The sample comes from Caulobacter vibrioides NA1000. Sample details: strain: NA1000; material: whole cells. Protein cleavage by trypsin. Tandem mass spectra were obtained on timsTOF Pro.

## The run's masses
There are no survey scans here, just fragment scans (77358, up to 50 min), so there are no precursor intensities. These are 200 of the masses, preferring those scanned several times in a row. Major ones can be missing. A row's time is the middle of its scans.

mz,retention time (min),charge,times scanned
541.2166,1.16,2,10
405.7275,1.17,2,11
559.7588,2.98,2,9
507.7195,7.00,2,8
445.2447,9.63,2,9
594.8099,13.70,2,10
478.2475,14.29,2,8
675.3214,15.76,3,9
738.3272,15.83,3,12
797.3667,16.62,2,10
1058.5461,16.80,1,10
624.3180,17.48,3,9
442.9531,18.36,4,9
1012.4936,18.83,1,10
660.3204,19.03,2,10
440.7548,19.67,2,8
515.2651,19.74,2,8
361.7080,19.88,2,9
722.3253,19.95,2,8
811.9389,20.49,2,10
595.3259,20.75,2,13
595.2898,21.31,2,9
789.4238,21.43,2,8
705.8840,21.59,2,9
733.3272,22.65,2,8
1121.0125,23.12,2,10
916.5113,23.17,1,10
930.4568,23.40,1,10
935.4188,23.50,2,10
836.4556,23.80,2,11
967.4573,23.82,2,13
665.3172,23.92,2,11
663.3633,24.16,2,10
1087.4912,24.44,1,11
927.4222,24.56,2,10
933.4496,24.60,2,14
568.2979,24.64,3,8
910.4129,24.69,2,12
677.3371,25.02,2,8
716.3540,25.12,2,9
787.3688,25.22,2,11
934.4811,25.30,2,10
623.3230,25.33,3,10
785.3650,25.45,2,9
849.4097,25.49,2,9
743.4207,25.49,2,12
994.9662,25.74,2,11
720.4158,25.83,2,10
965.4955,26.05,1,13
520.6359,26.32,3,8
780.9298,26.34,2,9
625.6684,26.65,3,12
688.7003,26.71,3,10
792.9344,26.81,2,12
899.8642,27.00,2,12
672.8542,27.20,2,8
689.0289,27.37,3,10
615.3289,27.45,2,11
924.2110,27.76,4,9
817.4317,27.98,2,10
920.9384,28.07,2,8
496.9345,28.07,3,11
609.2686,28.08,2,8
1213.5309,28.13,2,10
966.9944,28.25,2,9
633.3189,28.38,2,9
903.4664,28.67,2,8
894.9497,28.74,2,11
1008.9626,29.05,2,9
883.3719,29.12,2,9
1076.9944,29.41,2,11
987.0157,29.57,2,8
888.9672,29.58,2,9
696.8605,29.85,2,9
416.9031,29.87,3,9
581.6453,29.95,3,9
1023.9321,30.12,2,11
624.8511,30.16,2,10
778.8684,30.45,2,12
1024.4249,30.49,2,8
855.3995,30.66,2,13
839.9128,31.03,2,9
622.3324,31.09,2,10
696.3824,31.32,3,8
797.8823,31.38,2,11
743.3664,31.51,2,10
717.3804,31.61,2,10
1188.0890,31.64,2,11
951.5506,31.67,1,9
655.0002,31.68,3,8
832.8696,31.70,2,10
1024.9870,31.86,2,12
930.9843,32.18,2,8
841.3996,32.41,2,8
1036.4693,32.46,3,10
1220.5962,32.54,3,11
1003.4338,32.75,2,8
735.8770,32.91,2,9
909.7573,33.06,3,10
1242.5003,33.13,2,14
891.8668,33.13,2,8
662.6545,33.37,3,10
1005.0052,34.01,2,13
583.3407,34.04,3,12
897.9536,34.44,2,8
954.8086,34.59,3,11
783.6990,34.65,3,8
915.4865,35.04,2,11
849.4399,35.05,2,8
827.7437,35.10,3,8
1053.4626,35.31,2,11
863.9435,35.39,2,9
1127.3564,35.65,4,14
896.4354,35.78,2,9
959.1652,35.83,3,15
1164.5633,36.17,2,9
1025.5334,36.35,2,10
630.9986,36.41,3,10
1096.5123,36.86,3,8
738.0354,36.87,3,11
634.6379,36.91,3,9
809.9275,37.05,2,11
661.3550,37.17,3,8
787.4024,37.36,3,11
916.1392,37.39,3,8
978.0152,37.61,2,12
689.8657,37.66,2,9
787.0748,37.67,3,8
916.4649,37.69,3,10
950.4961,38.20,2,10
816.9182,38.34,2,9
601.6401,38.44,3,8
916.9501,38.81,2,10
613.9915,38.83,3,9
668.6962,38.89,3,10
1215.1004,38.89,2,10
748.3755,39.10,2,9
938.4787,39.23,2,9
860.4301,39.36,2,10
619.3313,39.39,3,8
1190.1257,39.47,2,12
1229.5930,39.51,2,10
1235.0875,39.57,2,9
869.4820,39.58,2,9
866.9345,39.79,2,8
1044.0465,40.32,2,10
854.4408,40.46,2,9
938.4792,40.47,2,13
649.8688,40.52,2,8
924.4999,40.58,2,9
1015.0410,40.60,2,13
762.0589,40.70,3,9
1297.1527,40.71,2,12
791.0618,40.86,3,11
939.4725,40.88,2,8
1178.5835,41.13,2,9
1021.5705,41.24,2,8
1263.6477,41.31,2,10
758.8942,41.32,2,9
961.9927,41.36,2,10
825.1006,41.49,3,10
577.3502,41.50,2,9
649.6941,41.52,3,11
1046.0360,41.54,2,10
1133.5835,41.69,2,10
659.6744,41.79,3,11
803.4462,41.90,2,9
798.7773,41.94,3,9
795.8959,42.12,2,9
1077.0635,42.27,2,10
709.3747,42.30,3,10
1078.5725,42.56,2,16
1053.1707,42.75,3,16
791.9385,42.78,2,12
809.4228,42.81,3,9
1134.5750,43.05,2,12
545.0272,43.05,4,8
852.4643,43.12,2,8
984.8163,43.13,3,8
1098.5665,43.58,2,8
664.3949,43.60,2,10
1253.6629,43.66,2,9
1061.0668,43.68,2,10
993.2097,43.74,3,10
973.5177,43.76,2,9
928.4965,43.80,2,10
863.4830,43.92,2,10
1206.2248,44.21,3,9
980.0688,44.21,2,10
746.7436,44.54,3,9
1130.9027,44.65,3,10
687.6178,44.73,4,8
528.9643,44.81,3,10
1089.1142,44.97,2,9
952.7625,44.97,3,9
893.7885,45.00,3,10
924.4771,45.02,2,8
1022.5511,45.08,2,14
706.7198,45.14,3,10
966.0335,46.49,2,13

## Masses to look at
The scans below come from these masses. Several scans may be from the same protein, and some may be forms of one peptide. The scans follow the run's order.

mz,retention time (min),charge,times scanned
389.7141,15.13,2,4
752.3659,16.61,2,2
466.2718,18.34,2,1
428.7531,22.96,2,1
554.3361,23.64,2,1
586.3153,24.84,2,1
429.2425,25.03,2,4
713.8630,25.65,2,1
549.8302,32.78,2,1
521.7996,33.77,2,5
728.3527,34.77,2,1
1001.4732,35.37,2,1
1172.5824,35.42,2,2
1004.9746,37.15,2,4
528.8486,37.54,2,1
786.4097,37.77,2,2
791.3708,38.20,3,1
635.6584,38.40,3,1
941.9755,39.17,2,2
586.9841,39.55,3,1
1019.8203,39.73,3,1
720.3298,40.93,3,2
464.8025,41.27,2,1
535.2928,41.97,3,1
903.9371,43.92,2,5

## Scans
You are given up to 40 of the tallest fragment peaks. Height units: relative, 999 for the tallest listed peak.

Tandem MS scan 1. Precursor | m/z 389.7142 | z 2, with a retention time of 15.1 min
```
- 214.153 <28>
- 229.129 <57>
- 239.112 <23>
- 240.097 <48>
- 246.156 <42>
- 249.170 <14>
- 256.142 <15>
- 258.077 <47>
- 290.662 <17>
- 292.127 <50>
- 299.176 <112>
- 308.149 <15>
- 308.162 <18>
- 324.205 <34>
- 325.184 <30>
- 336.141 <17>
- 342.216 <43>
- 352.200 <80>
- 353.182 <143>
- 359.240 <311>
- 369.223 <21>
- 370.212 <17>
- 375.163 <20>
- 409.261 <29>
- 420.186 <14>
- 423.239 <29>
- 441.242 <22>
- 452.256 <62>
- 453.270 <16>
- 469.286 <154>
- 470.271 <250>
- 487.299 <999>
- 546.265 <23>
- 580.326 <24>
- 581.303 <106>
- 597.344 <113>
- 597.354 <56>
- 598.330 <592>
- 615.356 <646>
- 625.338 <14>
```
Possible sequences:
  GAYAGLAR, 0.80
  anything else, 0.20
Annotation: {"y2-NH3": 229.13, "y2": 246.16, "b3": 292.13, "y3-NH3": 342.22, "y3": 359.24, "b5": 420.19, "y5-NH3": 470.27, "y5": 487.30}

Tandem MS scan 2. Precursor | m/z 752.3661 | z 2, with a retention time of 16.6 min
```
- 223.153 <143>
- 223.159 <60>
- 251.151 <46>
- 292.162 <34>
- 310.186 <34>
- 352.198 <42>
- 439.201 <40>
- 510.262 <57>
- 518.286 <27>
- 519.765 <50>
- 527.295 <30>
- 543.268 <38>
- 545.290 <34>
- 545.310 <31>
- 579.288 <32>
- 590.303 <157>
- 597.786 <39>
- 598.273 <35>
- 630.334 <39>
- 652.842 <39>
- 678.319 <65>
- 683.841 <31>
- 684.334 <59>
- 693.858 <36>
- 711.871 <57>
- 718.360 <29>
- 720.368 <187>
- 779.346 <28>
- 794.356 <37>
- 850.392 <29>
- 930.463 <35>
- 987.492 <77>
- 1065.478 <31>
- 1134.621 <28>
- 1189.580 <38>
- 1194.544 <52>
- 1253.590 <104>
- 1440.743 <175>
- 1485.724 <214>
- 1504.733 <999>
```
Possible sequences:
  HLTTHGM(+15.99)TVAEYK, 0.99
Annotation: {"a2": 223.15, "b2": 251.15, "b3": 352.20, "b8-H2O^2+": 439.20, "y4": 510.26, "b5": 590.30, "b11^2+": 597.79, "y12^2+": 683.84, "precursor-CH4SO^2+": 720.37, "b7": 794.36, "y9-CH4SO": 987.49, "y11-CH4SO": 1189.58, "b11": 1194.54, "y11": 1253.59}

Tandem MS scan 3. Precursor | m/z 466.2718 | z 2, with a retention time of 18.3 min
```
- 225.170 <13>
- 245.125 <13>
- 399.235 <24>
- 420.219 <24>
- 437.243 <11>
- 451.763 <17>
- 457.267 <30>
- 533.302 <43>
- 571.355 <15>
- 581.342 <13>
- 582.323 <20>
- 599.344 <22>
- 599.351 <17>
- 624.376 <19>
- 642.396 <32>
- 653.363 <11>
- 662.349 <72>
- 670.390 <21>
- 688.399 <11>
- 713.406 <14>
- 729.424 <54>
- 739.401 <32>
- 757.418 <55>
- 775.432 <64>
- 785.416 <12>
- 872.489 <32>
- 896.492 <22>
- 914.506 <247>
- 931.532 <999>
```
Possible sequences:
  RLEISASR, 0.99
Annotation: {"y2-NH3": 245.13, "b3": 399.24, "y4": 420.22, "precursor-H2O^2+": 457.27, "y5": 533.30, "a5": 571.36, "b5-H2O": 581.34, "b5-NH3": 582.32, "b5": 599.35, "a6": 642.40, "b6-NH3": 653.36, "y6": 662.35, "b6": 670.39, "a7": 729.42, "b7-H2O": 739.40, "b7": 757.42, "y7": 775.43, "precursor": 931.53}

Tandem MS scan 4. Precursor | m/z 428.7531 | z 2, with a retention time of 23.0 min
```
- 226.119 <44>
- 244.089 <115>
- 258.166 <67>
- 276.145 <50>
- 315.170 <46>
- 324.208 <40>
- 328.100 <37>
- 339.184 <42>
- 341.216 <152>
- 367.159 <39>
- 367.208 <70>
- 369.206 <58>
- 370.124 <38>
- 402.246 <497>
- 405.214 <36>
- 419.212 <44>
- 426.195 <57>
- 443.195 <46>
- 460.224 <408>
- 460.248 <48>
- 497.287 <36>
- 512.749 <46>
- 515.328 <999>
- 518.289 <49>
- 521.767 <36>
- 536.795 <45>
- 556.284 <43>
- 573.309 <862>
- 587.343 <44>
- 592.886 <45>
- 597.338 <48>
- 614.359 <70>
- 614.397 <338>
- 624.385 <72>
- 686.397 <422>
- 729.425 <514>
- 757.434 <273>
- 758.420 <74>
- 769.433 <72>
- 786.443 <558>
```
Possible sequences:
  VAILNNGR, 0.99
Annotation: {"ILN internal": 341.22, "y4-NH3": 443.20, "y4": 460.22, "y5-NH3": 556.28, "y5": 573.31, "y6": 686.40, "y7": 757.43}
Probable co-eluting peptide: AGDVIQVR, 2+, precursor 429.25. Ions: y3 402.25, y4 515.33, y5 614.40, y6 729.43, y7 786.44

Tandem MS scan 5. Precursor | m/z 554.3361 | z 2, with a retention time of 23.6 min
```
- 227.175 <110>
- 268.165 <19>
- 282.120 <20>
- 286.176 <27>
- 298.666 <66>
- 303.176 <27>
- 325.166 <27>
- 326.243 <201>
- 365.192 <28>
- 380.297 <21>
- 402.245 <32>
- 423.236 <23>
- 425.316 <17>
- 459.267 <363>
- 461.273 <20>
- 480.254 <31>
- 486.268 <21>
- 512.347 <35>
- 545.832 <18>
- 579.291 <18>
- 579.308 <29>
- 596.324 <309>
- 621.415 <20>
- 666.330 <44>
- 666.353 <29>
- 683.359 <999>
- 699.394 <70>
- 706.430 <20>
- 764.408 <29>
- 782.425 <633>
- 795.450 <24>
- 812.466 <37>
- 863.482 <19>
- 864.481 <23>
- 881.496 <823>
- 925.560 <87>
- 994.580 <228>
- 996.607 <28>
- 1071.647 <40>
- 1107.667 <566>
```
Possible sequences:
  LIVVSHGVAGR, 0.99
Annotation: {"b2": 227.18, "VVS-H2O internal": 268.17, "SHG internal": 282.12, "VVS internal": 286.18, "y6^2+": 298.67, "y3": 303.18, "b3": 326.24, "HGVA internal": 365.19, "y4": 402.25, "VVSH internal": 423.24, "b4": 425.32, "y5": 459.27, "b5": 512.35, "y6": 596.32, "y7-NH3": 666.33, "y7": 683.36, "b7": 706.43, "y8-H2O": 764.41, "y8": 782.43, "y9-H2O": 863.48, "y9": 881.50, "y10": 994.58, "precursor": 1107.67}

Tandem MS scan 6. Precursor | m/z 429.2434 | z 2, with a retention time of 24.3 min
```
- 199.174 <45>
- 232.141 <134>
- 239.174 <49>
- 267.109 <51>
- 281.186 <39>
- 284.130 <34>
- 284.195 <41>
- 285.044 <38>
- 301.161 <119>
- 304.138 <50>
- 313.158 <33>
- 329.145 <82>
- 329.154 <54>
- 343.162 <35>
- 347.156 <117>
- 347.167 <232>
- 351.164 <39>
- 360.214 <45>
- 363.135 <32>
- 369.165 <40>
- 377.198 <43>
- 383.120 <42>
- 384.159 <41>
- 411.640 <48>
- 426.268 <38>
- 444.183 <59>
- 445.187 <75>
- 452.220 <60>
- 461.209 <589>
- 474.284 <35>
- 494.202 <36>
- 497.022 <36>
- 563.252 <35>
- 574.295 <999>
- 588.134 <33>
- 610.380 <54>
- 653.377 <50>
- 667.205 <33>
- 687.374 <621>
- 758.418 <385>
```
Compared with scan 4, this peptide measures about 0.98 Da heavier. Shifted by that mass: scan 4's y4 to 461.21, y5 to 574.30, y6 to 687.37, y7 to 758.42.
Possible sequences:
  VAILNN(+0.98)GR, 0.99
Annotation: {"y2": 232.14, "b3": 284.20, "y3-H2O": 329.15, "LNN(+0.98) internal": 343.16, "y3": 347.17, "y4-NH3": 444.18, "y4": 461.21, "y5": 574.30, "y6": 687.37, "y7": 758.42}

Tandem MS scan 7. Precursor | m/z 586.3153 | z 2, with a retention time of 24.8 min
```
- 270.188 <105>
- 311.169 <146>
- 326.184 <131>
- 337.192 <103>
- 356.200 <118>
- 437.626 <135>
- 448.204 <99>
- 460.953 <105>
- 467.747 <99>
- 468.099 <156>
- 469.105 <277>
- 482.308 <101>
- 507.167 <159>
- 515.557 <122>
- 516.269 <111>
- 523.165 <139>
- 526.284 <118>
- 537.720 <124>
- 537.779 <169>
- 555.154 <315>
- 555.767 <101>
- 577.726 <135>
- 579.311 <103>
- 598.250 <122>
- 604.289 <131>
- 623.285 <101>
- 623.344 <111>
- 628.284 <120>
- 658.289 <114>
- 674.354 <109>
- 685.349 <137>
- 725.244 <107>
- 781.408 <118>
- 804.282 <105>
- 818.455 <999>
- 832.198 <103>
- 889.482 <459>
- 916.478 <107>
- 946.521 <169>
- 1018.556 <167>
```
Possible sequences:
  GPAGAPVAAYAAR, 0.90
Annotation: {"b9-H2O": 674.35, "y8": 818.46, "y9": 889.48, "y10": 946.52}

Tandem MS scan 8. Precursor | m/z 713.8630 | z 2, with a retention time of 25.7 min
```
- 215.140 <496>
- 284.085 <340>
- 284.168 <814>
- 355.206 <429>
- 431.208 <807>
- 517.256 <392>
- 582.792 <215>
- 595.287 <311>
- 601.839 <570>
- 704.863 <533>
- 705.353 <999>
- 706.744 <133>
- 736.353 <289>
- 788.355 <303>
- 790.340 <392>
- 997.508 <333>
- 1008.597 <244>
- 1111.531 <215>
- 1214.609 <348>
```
Possible sequences:
  TLTDGGEDLVAAHK, 0.90
Annotation: {"b2": 215.14, "y2": 284.17, "y3": 355.21, "b4": 431.21, "precursor-H2O^2+": 704.86, "precursor-NH3^2+": 705.35, "y11": 1111.53}

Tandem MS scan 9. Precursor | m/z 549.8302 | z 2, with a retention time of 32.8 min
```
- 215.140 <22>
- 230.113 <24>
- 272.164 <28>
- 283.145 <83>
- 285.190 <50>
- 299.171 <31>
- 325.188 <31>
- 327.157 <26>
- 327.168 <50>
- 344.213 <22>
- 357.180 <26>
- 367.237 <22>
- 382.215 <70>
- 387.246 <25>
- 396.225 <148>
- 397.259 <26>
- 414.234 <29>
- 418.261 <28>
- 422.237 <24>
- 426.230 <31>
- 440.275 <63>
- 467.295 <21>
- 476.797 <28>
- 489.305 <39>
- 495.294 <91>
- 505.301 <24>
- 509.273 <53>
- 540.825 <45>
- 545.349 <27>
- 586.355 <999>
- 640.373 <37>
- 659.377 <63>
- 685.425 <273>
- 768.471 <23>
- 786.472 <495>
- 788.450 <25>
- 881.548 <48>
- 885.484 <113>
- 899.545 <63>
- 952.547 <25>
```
Possible sequences:
  AGALTVPASALK, 0.99
Annotation: {"LT internal": 215.14, "ASA internal": 230.11, "PASA internal": 327.17, "b5-H2O": 396.23, "b5": 414.23, "y10-H2O^2+": 476.80, "y5": 489.31, "b6-H2O": 495.29, "y11-H2O^2+": 505.30, "precursor-H2O^2+": 540.83, "y6": 586.36, "y7": 685.43, "y8": 786.47, "y9-H2O": 881.55, "b11": 952.55}

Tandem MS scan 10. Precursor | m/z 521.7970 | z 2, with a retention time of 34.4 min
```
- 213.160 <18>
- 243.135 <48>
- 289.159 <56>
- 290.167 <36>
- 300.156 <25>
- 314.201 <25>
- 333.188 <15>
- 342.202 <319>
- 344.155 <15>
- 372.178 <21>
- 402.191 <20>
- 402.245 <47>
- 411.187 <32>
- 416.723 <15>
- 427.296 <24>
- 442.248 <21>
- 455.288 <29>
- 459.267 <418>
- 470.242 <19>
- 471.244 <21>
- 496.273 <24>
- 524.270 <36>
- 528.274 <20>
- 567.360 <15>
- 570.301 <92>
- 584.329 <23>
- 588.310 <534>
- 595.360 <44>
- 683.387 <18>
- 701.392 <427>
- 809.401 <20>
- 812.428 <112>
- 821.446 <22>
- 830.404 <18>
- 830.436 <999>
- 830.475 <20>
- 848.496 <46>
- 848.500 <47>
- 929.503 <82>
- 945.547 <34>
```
Possible sequences:
  LVELEGLGGR, 0.99
Annotation: {"b2": 213.16, "EL internal": 243.14, "y3": 289.16, "LEG internal": 300.16, "b3": 342.20, "ELE internal": 372.18, "y4": 402.25, "b4": 455.29, "y5": 459.27, "VELE internal": 471.24, "y6-H2O": 570.30, "b5": 584.33, "y6": 588.31, "y7-H2O": 683.39, "y7": 701.39, "y8-H2O": 812.43, "y8": 830.44, "y9": 929.50}

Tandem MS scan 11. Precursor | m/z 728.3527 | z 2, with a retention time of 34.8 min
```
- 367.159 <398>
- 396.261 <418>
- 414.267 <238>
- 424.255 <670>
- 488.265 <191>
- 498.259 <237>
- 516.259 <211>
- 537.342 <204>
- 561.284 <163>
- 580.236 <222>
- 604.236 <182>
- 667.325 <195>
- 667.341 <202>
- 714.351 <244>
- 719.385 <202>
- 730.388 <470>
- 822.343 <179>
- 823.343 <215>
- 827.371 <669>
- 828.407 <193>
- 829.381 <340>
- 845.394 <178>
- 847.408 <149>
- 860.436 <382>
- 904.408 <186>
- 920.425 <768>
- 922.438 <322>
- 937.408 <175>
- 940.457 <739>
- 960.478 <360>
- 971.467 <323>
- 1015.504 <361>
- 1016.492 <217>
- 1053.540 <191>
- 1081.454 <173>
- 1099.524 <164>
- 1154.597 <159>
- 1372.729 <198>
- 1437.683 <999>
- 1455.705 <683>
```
Possible sequences:
  ETATLIC(+57.02)YEVTR, 0.90
Annotation: {"b5-H2O": 498.26, "y5": 667.34, "y6": 827.37, "y7-H2O": 922.44, "y7": 940.46, "y8": 1053.54, "y9": 1154.60}

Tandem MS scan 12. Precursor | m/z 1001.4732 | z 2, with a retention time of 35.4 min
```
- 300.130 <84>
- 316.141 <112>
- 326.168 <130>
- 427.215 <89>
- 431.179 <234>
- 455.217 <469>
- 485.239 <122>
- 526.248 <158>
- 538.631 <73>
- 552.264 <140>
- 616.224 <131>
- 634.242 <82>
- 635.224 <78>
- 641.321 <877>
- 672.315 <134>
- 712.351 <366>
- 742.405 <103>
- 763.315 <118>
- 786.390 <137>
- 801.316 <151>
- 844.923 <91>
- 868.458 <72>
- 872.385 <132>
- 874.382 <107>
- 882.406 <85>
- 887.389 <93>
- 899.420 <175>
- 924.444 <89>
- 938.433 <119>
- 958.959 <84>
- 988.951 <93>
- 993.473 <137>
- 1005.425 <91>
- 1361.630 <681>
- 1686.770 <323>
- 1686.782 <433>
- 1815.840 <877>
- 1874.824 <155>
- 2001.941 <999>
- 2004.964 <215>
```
Possible sequences:
  LANGQIDRFDC(+57.02)APIDEPA, 0.90
Annotation: {"NGQ internal": 300.13, "y4": 431.18, "PIDE internal": 455.22, "y5-H2O": 526.25, "PIDEP internal": 552.26, "y6": 641.32, "b12-H2O^2+": 672.32, "b14^2+": 786.39, "b8": 868.46, "y8": 872.39, "b16-H2O^2+": 899.42, "b12": 1361.63, "y15-NH3": 1686.77, "b15": 1686.78, "b16": 1815.84, "precursor": 2001.94}

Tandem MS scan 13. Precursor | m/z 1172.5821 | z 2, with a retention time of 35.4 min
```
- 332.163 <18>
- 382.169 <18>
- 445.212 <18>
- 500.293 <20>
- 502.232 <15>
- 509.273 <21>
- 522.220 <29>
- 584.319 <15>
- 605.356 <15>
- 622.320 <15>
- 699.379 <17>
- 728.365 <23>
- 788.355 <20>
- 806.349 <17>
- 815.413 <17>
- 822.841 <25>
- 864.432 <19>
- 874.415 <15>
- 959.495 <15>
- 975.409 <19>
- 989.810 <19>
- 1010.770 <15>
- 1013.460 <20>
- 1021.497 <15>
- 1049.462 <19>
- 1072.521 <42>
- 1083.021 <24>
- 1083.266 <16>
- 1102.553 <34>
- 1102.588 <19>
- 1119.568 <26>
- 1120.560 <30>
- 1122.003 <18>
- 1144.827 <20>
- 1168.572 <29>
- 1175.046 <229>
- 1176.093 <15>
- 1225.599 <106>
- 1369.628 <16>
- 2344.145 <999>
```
Possible sequences:
  TVGGEGGTFTLVGPGQASSGPNPTR, 0.90
Annotation: {"y5": 584.32, "y7": 728.37, "b9-H2O": 788.36, "y8": 815.41, "y23^2+": 1072.52, "b12": 1119.57, "y12": 1168.57, "y13": 1225.60, "precursor": 2344.15}

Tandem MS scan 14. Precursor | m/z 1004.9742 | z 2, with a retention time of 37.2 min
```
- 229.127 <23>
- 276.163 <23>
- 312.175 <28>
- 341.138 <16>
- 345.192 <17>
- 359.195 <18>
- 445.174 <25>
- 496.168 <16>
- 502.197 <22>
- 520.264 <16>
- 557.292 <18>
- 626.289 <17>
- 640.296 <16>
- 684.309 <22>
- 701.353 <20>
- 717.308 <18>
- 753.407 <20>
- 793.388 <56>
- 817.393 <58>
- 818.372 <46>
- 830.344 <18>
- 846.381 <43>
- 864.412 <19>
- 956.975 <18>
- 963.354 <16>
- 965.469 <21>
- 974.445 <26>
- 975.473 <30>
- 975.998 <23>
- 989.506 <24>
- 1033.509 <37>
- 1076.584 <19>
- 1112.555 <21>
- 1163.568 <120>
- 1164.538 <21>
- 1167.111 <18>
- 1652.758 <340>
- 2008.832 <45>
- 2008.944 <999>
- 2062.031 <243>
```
Possible sequences:
  WGLPNDYPTTAPAYSEAR, 0.90
Annotation: {"y2-NH3": 229.13, "y7": 793.39, "y15-NH3^2+": 818.37, "b7": 846.38, "y8": 864.41, "y9": 965.47, "y11": 1163.57, "y15": 1652.76, "precursor": 2008.94}

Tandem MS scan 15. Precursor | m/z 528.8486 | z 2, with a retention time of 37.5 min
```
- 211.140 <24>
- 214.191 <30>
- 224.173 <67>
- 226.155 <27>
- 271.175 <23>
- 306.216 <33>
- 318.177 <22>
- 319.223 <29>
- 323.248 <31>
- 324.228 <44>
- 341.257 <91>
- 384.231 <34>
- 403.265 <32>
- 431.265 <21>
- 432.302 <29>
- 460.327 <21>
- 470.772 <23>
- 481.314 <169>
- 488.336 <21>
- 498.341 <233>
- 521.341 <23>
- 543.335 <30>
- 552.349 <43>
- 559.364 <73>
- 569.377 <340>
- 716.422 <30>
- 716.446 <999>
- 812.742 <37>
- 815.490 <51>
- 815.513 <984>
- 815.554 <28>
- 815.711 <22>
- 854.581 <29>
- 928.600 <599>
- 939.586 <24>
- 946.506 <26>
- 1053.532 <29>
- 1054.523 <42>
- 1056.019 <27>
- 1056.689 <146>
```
Possible sequences:
  KLVFAPILR, 0.99
Annotation: {"a2": 214.19, "b2-H2O": 224.17, "y2-NH3": 271.18, "b3-H2O": 323.25, "b3-NH3": 324.23, "b3": 341.26, "LVFA internal": 431.27, "y4-NH3": 481.31, "y4": 498.34, "y5-NH3": 552.35, "b5": 559.36, "y5": 569.38, "y6": 716.45, "y7": 815.51, "y8": 928.60, "precursor": 1056.69}

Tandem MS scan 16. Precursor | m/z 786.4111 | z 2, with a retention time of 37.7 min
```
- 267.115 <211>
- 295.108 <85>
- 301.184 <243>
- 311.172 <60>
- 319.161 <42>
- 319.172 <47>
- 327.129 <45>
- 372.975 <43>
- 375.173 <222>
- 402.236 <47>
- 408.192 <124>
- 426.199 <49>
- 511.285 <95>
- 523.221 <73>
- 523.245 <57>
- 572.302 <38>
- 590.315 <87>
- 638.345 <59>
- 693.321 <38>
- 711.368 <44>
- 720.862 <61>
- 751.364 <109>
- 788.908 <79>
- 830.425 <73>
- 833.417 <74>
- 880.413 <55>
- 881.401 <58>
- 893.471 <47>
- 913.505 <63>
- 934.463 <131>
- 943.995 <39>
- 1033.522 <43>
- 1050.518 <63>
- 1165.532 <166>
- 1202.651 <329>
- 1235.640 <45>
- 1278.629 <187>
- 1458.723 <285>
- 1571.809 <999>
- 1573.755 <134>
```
Possible sequences: unknown

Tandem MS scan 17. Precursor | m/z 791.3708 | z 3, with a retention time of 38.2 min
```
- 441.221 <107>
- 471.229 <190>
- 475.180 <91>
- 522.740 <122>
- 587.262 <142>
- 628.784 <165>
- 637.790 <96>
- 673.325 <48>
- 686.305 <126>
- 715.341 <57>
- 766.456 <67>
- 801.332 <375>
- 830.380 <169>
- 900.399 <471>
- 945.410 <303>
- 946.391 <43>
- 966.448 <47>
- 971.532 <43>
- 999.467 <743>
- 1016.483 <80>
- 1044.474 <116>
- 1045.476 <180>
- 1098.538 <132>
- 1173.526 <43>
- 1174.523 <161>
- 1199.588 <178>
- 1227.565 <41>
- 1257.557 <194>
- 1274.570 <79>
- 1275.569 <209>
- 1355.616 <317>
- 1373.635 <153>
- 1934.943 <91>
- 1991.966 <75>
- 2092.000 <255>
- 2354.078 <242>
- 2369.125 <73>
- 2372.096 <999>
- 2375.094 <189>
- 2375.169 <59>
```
Possible sequences:
  GREQPFDDVETVVVDNMHER, 0.99
Annotation: {"y3": 441.22, "b4": 471.23, "PFDD internal": 475.18, "b9^2+": 522.74, "b10^2+": 587.26, "b11-H2O^2+": 628.78, "b11^2+": 637.79, "y5": 686.31, "y6": 801.33, "b7": 830.38, "y7": 900.40, "b8": 945.41, "b17^2+": 966.45, "y8": 999.47, "a9": 1016.48, "b9": 1044.47, "y9": 1098.54, "b10": 1173.53, "y10": 1199.59, "b11": 1274.57, "b12-H2O": 1355.62, "b12": 1373.64, "precursor": 2372.10}

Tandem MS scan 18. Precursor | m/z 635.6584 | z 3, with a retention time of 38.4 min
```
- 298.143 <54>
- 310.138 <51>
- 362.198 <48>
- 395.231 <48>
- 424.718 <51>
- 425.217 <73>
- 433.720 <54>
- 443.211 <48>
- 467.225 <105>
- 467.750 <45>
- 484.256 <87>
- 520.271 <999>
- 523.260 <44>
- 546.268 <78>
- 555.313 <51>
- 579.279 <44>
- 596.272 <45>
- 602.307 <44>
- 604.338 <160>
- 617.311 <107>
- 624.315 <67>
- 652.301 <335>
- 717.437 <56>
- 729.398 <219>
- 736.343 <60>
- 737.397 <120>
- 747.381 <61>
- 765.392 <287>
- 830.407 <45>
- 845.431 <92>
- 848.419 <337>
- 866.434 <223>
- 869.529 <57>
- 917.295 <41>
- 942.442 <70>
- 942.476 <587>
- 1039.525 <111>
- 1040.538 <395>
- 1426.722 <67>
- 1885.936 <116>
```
Possible sequences:
  HTIDQGLTPPDLANAWR, 0.99
Annotation: {"b5^2+": 298.14, "PPD internal": 310.14, "b8-H2O^2+": 424.72, "b8-NH3^2+": 425.22, "b8^2+": 433.72, "b4": 467.23, "y9^2+": 520.27, "y4": 546.27, "b11-H2O^2+": 579.28, "y5": 617.31, "b6": 652.30, "b7-H2O": 747.38, "b7": 765.39, "y7": 845.43, "b8-H2O": 848.42, "b8": 866.43, "y8": 942.48, "y9": 1039.53}

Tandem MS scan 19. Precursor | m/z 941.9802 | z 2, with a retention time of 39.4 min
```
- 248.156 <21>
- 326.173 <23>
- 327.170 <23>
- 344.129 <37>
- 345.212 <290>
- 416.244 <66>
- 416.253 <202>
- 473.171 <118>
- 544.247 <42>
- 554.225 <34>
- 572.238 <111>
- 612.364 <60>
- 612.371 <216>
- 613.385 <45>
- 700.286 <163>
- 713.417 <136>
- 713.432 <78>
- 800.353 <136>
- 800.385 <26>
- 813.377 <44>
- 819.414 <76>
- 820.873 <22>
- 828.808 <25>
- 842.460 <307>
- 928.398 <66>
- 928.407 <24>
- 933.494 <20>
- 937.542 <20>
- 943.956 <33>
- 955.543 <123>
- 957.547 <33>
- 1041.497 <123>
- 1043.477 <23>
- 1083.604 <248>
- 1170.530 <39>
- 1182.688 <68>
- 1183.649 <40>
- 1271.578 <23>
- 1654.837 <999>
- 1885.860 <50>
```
Possible sequences:
  DLPMDEVQIETPVAPTK, 0.99
Annotation: {"y2": 248.16, "b3": 326.17, "PMD internal": 344.13, "y3": 345.21, "y4": 416.25, "PMDE internal": 473.17, "a5": 544.25, "b5-H2O": 554.23, "b5": 572.24, "y6": 612.37, "y7": 713.42, "b7": 800.35, "y15-NH3^2+": 819.41, "y8": 842.46, "b8": 928.41, "y9-H2O": 937.54, "y9": 955.54, "b9": 1041.50, "y10": 1083.60, "b10": 1170.53, "y11": 1182.69, "b11": 1271.58, "y15": 1654.84}

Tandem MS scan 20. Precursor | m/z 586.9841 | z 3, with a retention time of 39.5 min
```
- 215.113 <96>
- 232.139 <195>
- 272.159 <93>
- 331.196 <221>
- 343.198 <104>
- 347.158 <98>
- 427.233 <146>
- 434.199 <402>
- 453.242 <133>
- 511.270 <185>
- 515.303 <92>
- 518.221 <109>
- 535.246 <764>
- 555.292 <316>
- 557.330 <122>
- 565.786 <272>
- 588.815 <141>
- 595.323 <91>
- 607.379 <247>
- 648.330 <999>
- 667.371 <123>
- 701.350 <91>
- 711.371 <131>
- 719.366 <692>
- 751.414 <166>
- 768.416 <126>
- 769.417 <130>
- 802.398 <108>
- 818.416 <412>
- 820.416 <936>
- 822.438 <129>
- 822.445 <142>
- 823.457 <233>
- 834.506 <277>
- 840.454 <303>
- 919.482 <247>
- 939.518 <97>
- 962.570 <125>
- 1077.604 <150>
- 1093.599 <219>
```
Possible sequences:
  AQVQGALTAVTALTSDGR, 0.99
Annotation: {"y2-NH3": 215.11, "y2": 232.14, "TAV internal": 272.16, "GALT internal": 343.20, "b4": 427.23, "y4": 434.20, "y5-NH3": 518.22, "y5": 535.25, "b6": 555.29, "y6": 648.33, "y7-H2O": 701.35, "y7": 719.37, "b8-H2O": 751.41, "b8": 769.42, "y8-H2O": 802.40, "y8": 820.42, "b9-H2O": 822.45, "b9": 840.45, "y9": 919.48, "b10": 939.52, "b12-H2O": 1093.60}

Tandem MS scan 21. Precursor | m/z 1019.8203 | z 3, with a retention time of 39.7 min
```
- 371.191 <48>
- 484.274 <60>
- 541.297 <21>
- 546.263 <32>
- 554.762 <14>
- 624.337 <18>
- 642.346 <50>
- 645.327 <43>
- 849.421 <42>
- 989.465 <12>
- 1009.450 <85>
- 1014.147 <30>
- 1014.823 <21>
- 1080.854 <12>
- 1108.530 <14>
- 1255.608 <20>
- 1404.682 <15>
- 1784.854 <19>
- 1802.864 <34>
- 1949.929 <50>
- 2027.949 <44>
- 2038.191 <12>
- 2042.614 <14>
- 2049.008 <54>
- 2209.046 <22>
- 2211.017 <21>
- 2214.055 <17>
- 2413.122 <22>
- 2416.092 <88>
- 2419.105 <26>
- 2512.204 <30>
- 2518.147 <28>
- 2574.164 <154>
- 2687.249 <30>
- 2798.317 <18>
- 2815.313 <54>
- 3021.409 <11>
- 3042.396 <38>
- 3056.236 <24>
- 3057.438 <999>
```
Possible sequences:
  IEQIGTPDQVHDAPETAFVC(+57.02)GFVGEANR, 0.90
Annotation: {"b3": 371.19, "b4": 484.27, "b5": 541.30, "y5": 546.26, "y10^2+": 554.76, "b6-H2O": 624.34, "b6": 642.35, "y6": 645.33, "y8": 849.42, "y9": 1009.45, "precursor-NH3^3+": 1014.15, "y10": 1108.53, "y11": 1255.61, "b13": 1404.68, "b17-H2O": 1784.85, "b17": 1802.86, "b18": 1949.93, "b19": 2049.01, "b20": 2209.05, "b22": 2413.12, "y22": 2416.09, "b23": 2512.20, "y24": 2574.16, "y25": 2687.25, "y26-NH3": 2798.32, "y26": 2815.31, "precursor": 3057.44}

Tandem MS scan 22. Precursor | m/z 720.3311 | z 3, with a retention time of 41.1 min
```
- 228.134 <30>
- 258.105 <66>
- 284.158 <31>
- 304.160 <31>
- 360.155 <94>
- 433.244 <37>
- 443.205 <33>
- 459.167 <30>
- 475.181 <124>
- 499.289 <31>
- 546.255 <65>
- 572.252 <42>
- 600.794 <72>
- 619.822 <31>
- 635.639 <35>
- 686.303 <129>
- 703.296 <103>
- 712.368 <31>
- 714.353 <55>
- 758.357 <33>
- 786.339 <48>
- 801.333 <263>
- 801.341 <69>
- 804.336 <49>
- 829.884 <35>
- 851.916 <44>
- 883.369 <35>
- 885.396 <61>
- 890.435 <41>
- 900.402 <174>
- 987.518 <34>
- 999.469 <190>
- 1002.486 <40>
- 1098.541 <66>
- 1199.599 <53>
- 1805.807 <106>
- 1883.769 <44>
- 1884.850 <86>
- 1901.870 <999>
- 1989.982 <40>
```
Against scan 17, this peptide measures about 213.12 Da lighter. The peaks in common include scan 17's y5, y6, y7, y8, y9 and y10. Shifted by that mass: that scan's b4 to 258.11 (b2 here).
Possible sequences:
  EQPFDDVETVVVDNMHER, 0.99
Annotation: {"b2": 258.11, "y2": 304.16, "PFD internal": 360.16, "PFDD internal": 475.18, "y4": 572.25, "y5": 686.30, "PFDDVE internal": 703.30, "y12^2+": 714.35, "y6": 801.33, "y7-NH3": 883.37, "y7": 900.40, "y8": 999.47, "y9": 1098.54, "y10": 1199.60, "y16-NH3": 1884.85, "y16": 1901.87}

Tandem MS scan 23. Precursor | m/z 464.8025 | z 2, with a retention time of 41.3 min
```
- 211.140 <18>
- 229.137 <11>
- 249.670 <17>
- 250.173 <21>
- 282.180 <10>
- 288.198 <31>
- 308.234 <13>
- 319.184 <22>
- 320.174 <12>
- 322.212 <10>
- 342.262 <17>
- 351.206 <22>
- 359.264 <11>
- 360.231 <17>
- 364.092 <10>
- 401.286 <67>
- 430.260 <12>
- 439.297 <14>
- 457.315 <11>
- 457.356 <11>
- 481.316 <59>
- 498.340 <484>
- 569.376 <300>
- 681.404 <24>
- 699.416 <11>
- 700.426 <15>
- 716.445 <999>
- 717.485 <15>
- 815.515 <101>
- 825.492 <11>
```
Compared with scan 15, this peptide measures about 128.09 Da lighter. The peaks in common include that scan's y4, y5, y6 and y7.
Possible sequences:
  LVFAPILR, 0.99
Annotation: {"y4^2+": 249.67, "API internal": 282.18, "y2": 288.20, "b3": 360.23, "y3": 401.29, "y4-NH3": 481.32, "y4": 498.34, "y5": 569.38, "y6-NH3": 699.42, "y6": 716.45, "y7": 815.52}

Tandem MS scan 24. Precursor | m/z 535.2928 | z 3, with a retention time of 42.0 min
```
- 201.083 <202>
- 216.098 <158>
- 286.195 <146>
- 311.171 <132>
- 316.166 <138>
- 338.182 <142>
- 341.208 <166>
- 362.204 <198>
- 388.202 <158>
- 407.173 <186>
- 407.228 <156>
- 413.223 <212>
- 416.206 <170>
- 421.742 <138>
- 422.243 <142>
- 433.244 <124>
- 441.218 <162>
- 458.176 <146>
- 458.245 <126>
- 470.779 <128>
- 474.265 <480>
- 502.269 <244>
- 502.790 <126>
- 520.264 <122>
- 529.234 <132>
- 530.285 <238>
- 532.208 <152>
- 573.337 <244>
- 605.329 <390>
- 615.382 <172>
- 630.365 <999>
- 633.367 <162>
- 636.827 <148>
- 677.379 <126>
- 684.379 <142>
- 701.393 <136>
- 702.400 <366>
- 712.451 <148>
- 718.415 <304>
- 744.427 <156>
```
Possible sequences:
  FVC(+57.02)LLAAQAGVDALR, 0.90
Annotation: {"b3": 407.17, "C(+57.02)LLA internal": 458.25, "y4": 474.27, "b4": 520.26, "y5": 573.34, "y6": 630.37, "y7-NH3": 684.38, "y7": 701.39}

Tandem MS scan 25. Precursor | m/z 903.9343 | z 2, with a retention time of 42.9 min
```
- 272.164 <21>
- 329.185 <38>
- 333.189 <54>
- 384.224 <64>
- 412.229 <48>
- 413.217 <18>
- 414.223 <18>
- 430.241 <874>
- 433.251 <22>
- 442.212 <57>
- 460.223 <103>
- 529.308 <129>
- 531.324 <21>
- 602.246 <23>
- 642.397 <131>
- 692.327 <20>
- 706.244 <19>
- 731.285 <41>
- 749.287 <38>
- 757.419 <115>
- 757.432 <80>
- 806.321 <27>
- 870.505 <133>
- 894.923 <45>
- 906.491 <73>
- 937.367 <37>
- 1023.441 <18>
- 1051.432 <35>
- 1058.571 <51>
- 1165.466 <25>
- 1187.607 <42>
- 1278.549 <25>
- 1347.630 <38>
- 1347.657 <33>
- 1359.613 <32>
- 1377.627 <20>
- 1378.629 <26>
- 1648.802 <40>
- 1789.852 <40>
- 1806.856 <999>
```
Possible sequences:
  TGLGMC(+57.02)EGMLDLVPSAR, 0.99
Annotation: {"b3": 272.16, "b4": 329.19, "y3": 333.19, "y4-H2O": 412.23, "y4-NH3": 413.22, "y4": 430.24, "b5-H2O": 442.21, "b5": 460.22, "y5": 529.31, "b6-H2O": 602.25, "y6": 642.40, "b7-H2O": 731.29, "b7": 749.29, "y7": 757.42, "b8": 806.32, "y8": 870.51, "precursor-H2O^2+": 894.92, "b9": 937.37, "y10": 1058.57, "b11": 1165.47, "y11": 1187.61, "b12": 1278.55, "y12": 1347.63, "b13-H2O": 1359.61, "b13": 1377.63, "b13 isotope": 1378.63, "y15": 1648.80, "precursor": 1806.86}

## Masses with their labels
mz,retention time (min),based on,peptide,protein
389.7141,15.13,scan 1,GAYAGLAR (uncertain),"a variant or close relative of Phosphoglycerate mutase family protein (A0A0H3C7A6), if the peptide is right"
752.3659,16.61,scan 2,HLTTHGM(+15.99)TVAEYK,mucR1
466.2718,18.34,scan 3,RLEISASR,cysA
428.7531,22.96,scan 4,VAILNNGR,cysA
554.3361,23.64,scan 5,LIVVSHGVAGR,Phosphoglycerate mutase family protein (A0A0H3C7A6)
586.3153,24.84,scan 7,GPAGAPVAAYAAR,Phosphatidylserine decarboxylase (A0A0H3CA72)
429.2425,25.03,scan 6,VAILNN(+0.98)GR,cysA
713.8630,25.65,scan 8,TLTDGGEDLVAAHK,Phosphatidylserine decarboxylase (A0A0H3CA72)
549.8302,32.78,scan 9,AGALTVPASALK,cysA
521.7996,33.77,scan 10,LVELEGLGGR,cysA
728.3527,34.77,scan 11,ETATLIC(+57.02)YEVTR,upp
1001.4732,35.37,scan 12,LANGQIDRFDC(+57.02)APIDEPA,Phosphoglycerate mutase family protein (A0A0H3C7A6)
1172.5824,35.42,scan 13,TVGGEGGTFTLVGPGQASSGPNPTR,Phosphatidylserine decarboxylase (A0A0H3CA72)
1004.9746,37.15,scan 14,WGLPNDYPTTAPAYSEAR,mucR1
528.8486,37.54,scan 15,KLVFAPILR,upp
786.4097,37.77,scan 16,not assigned,-
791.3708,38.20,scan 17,GREQPFDDVETVVVDNMHER,Cytokinin riboside 5'-monophosphate phosphoribohydrolase (A0A0H3C6D2)
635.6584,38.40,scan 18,HTIDQGLTPPDLANAWR,Cytokinin riboside 5'-monophosphate phosphoribohydrolase (A0A0H3C6D2)
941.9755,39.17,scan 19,DLPMDEVQIETPVAPTK,upp
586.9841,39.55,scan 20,AQVQGALTAVTALTSDGR,cysA
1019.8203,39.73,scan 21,IEQIGTPDQVHDAPETAFVC(+57.02)GFVGEANR,cysA
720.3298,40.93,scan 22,EQPFDDVETVVVDNMHER,Cytokinin riboside 5'-monophosphate phosphoribohydrolase (A0A0H3C6D2)
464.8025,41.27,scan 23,LVFAPILR,upp
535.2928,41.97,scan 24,FVC(+57.02)LLAAQAGVDALR,upp
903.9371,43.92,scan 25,TGLGMC(+57.02)EGMLDLVPSAR,upp

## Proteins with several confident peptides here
- Scans 2 and 14: 2 peptides of ROS/MUCR transcriptional regulator MucR1 (mucR1, A0A0H3C569). These scans cover residues 86-98 and 101-118 of its 142 residues.
- Scans 3, 4, 6, 9, 10, 20 and 21: 6 peptides of Sulfate/thiosulfate import ATP-binding protein CysA (cysA, Q9A7X1). These scans cover residues 123-132, 207-242, 254-265 and 292-317 of its 339 residues.
- Scans 5 and 12: 2 peptides of Phosphoglycerate mutase family protein (CCNA_01413, A0A0H3C7A6). These scans cover residues 145-155 and 182-199 of its 199 residues. Scan 1 may belong here too.
- Scans 7, 8 and 13: 3 peptides of Phosphatidylserine decarboxylase (CCNA_02603, A0A0H3CA72). These scans cover residues 130-154, 166-179 and 188-200 of its 428 residues.
- Scans 11, 15, 19, 23, 24 and 25: 6 peptides of Uracil phosphoribosyltransferase (upp, B8GYP3). These scans cover residues 35-63, 71-96 and 157-171 of its 209 residues.
- Scans 17, 18 and 22: 3 peptides of Cytokinin riboside 5'-monophosphate phosphoribohydrolase (CCNA_01372, A0A0H3C6D2). These scans cover residues 77-96 and 154-170 of its 202 residues.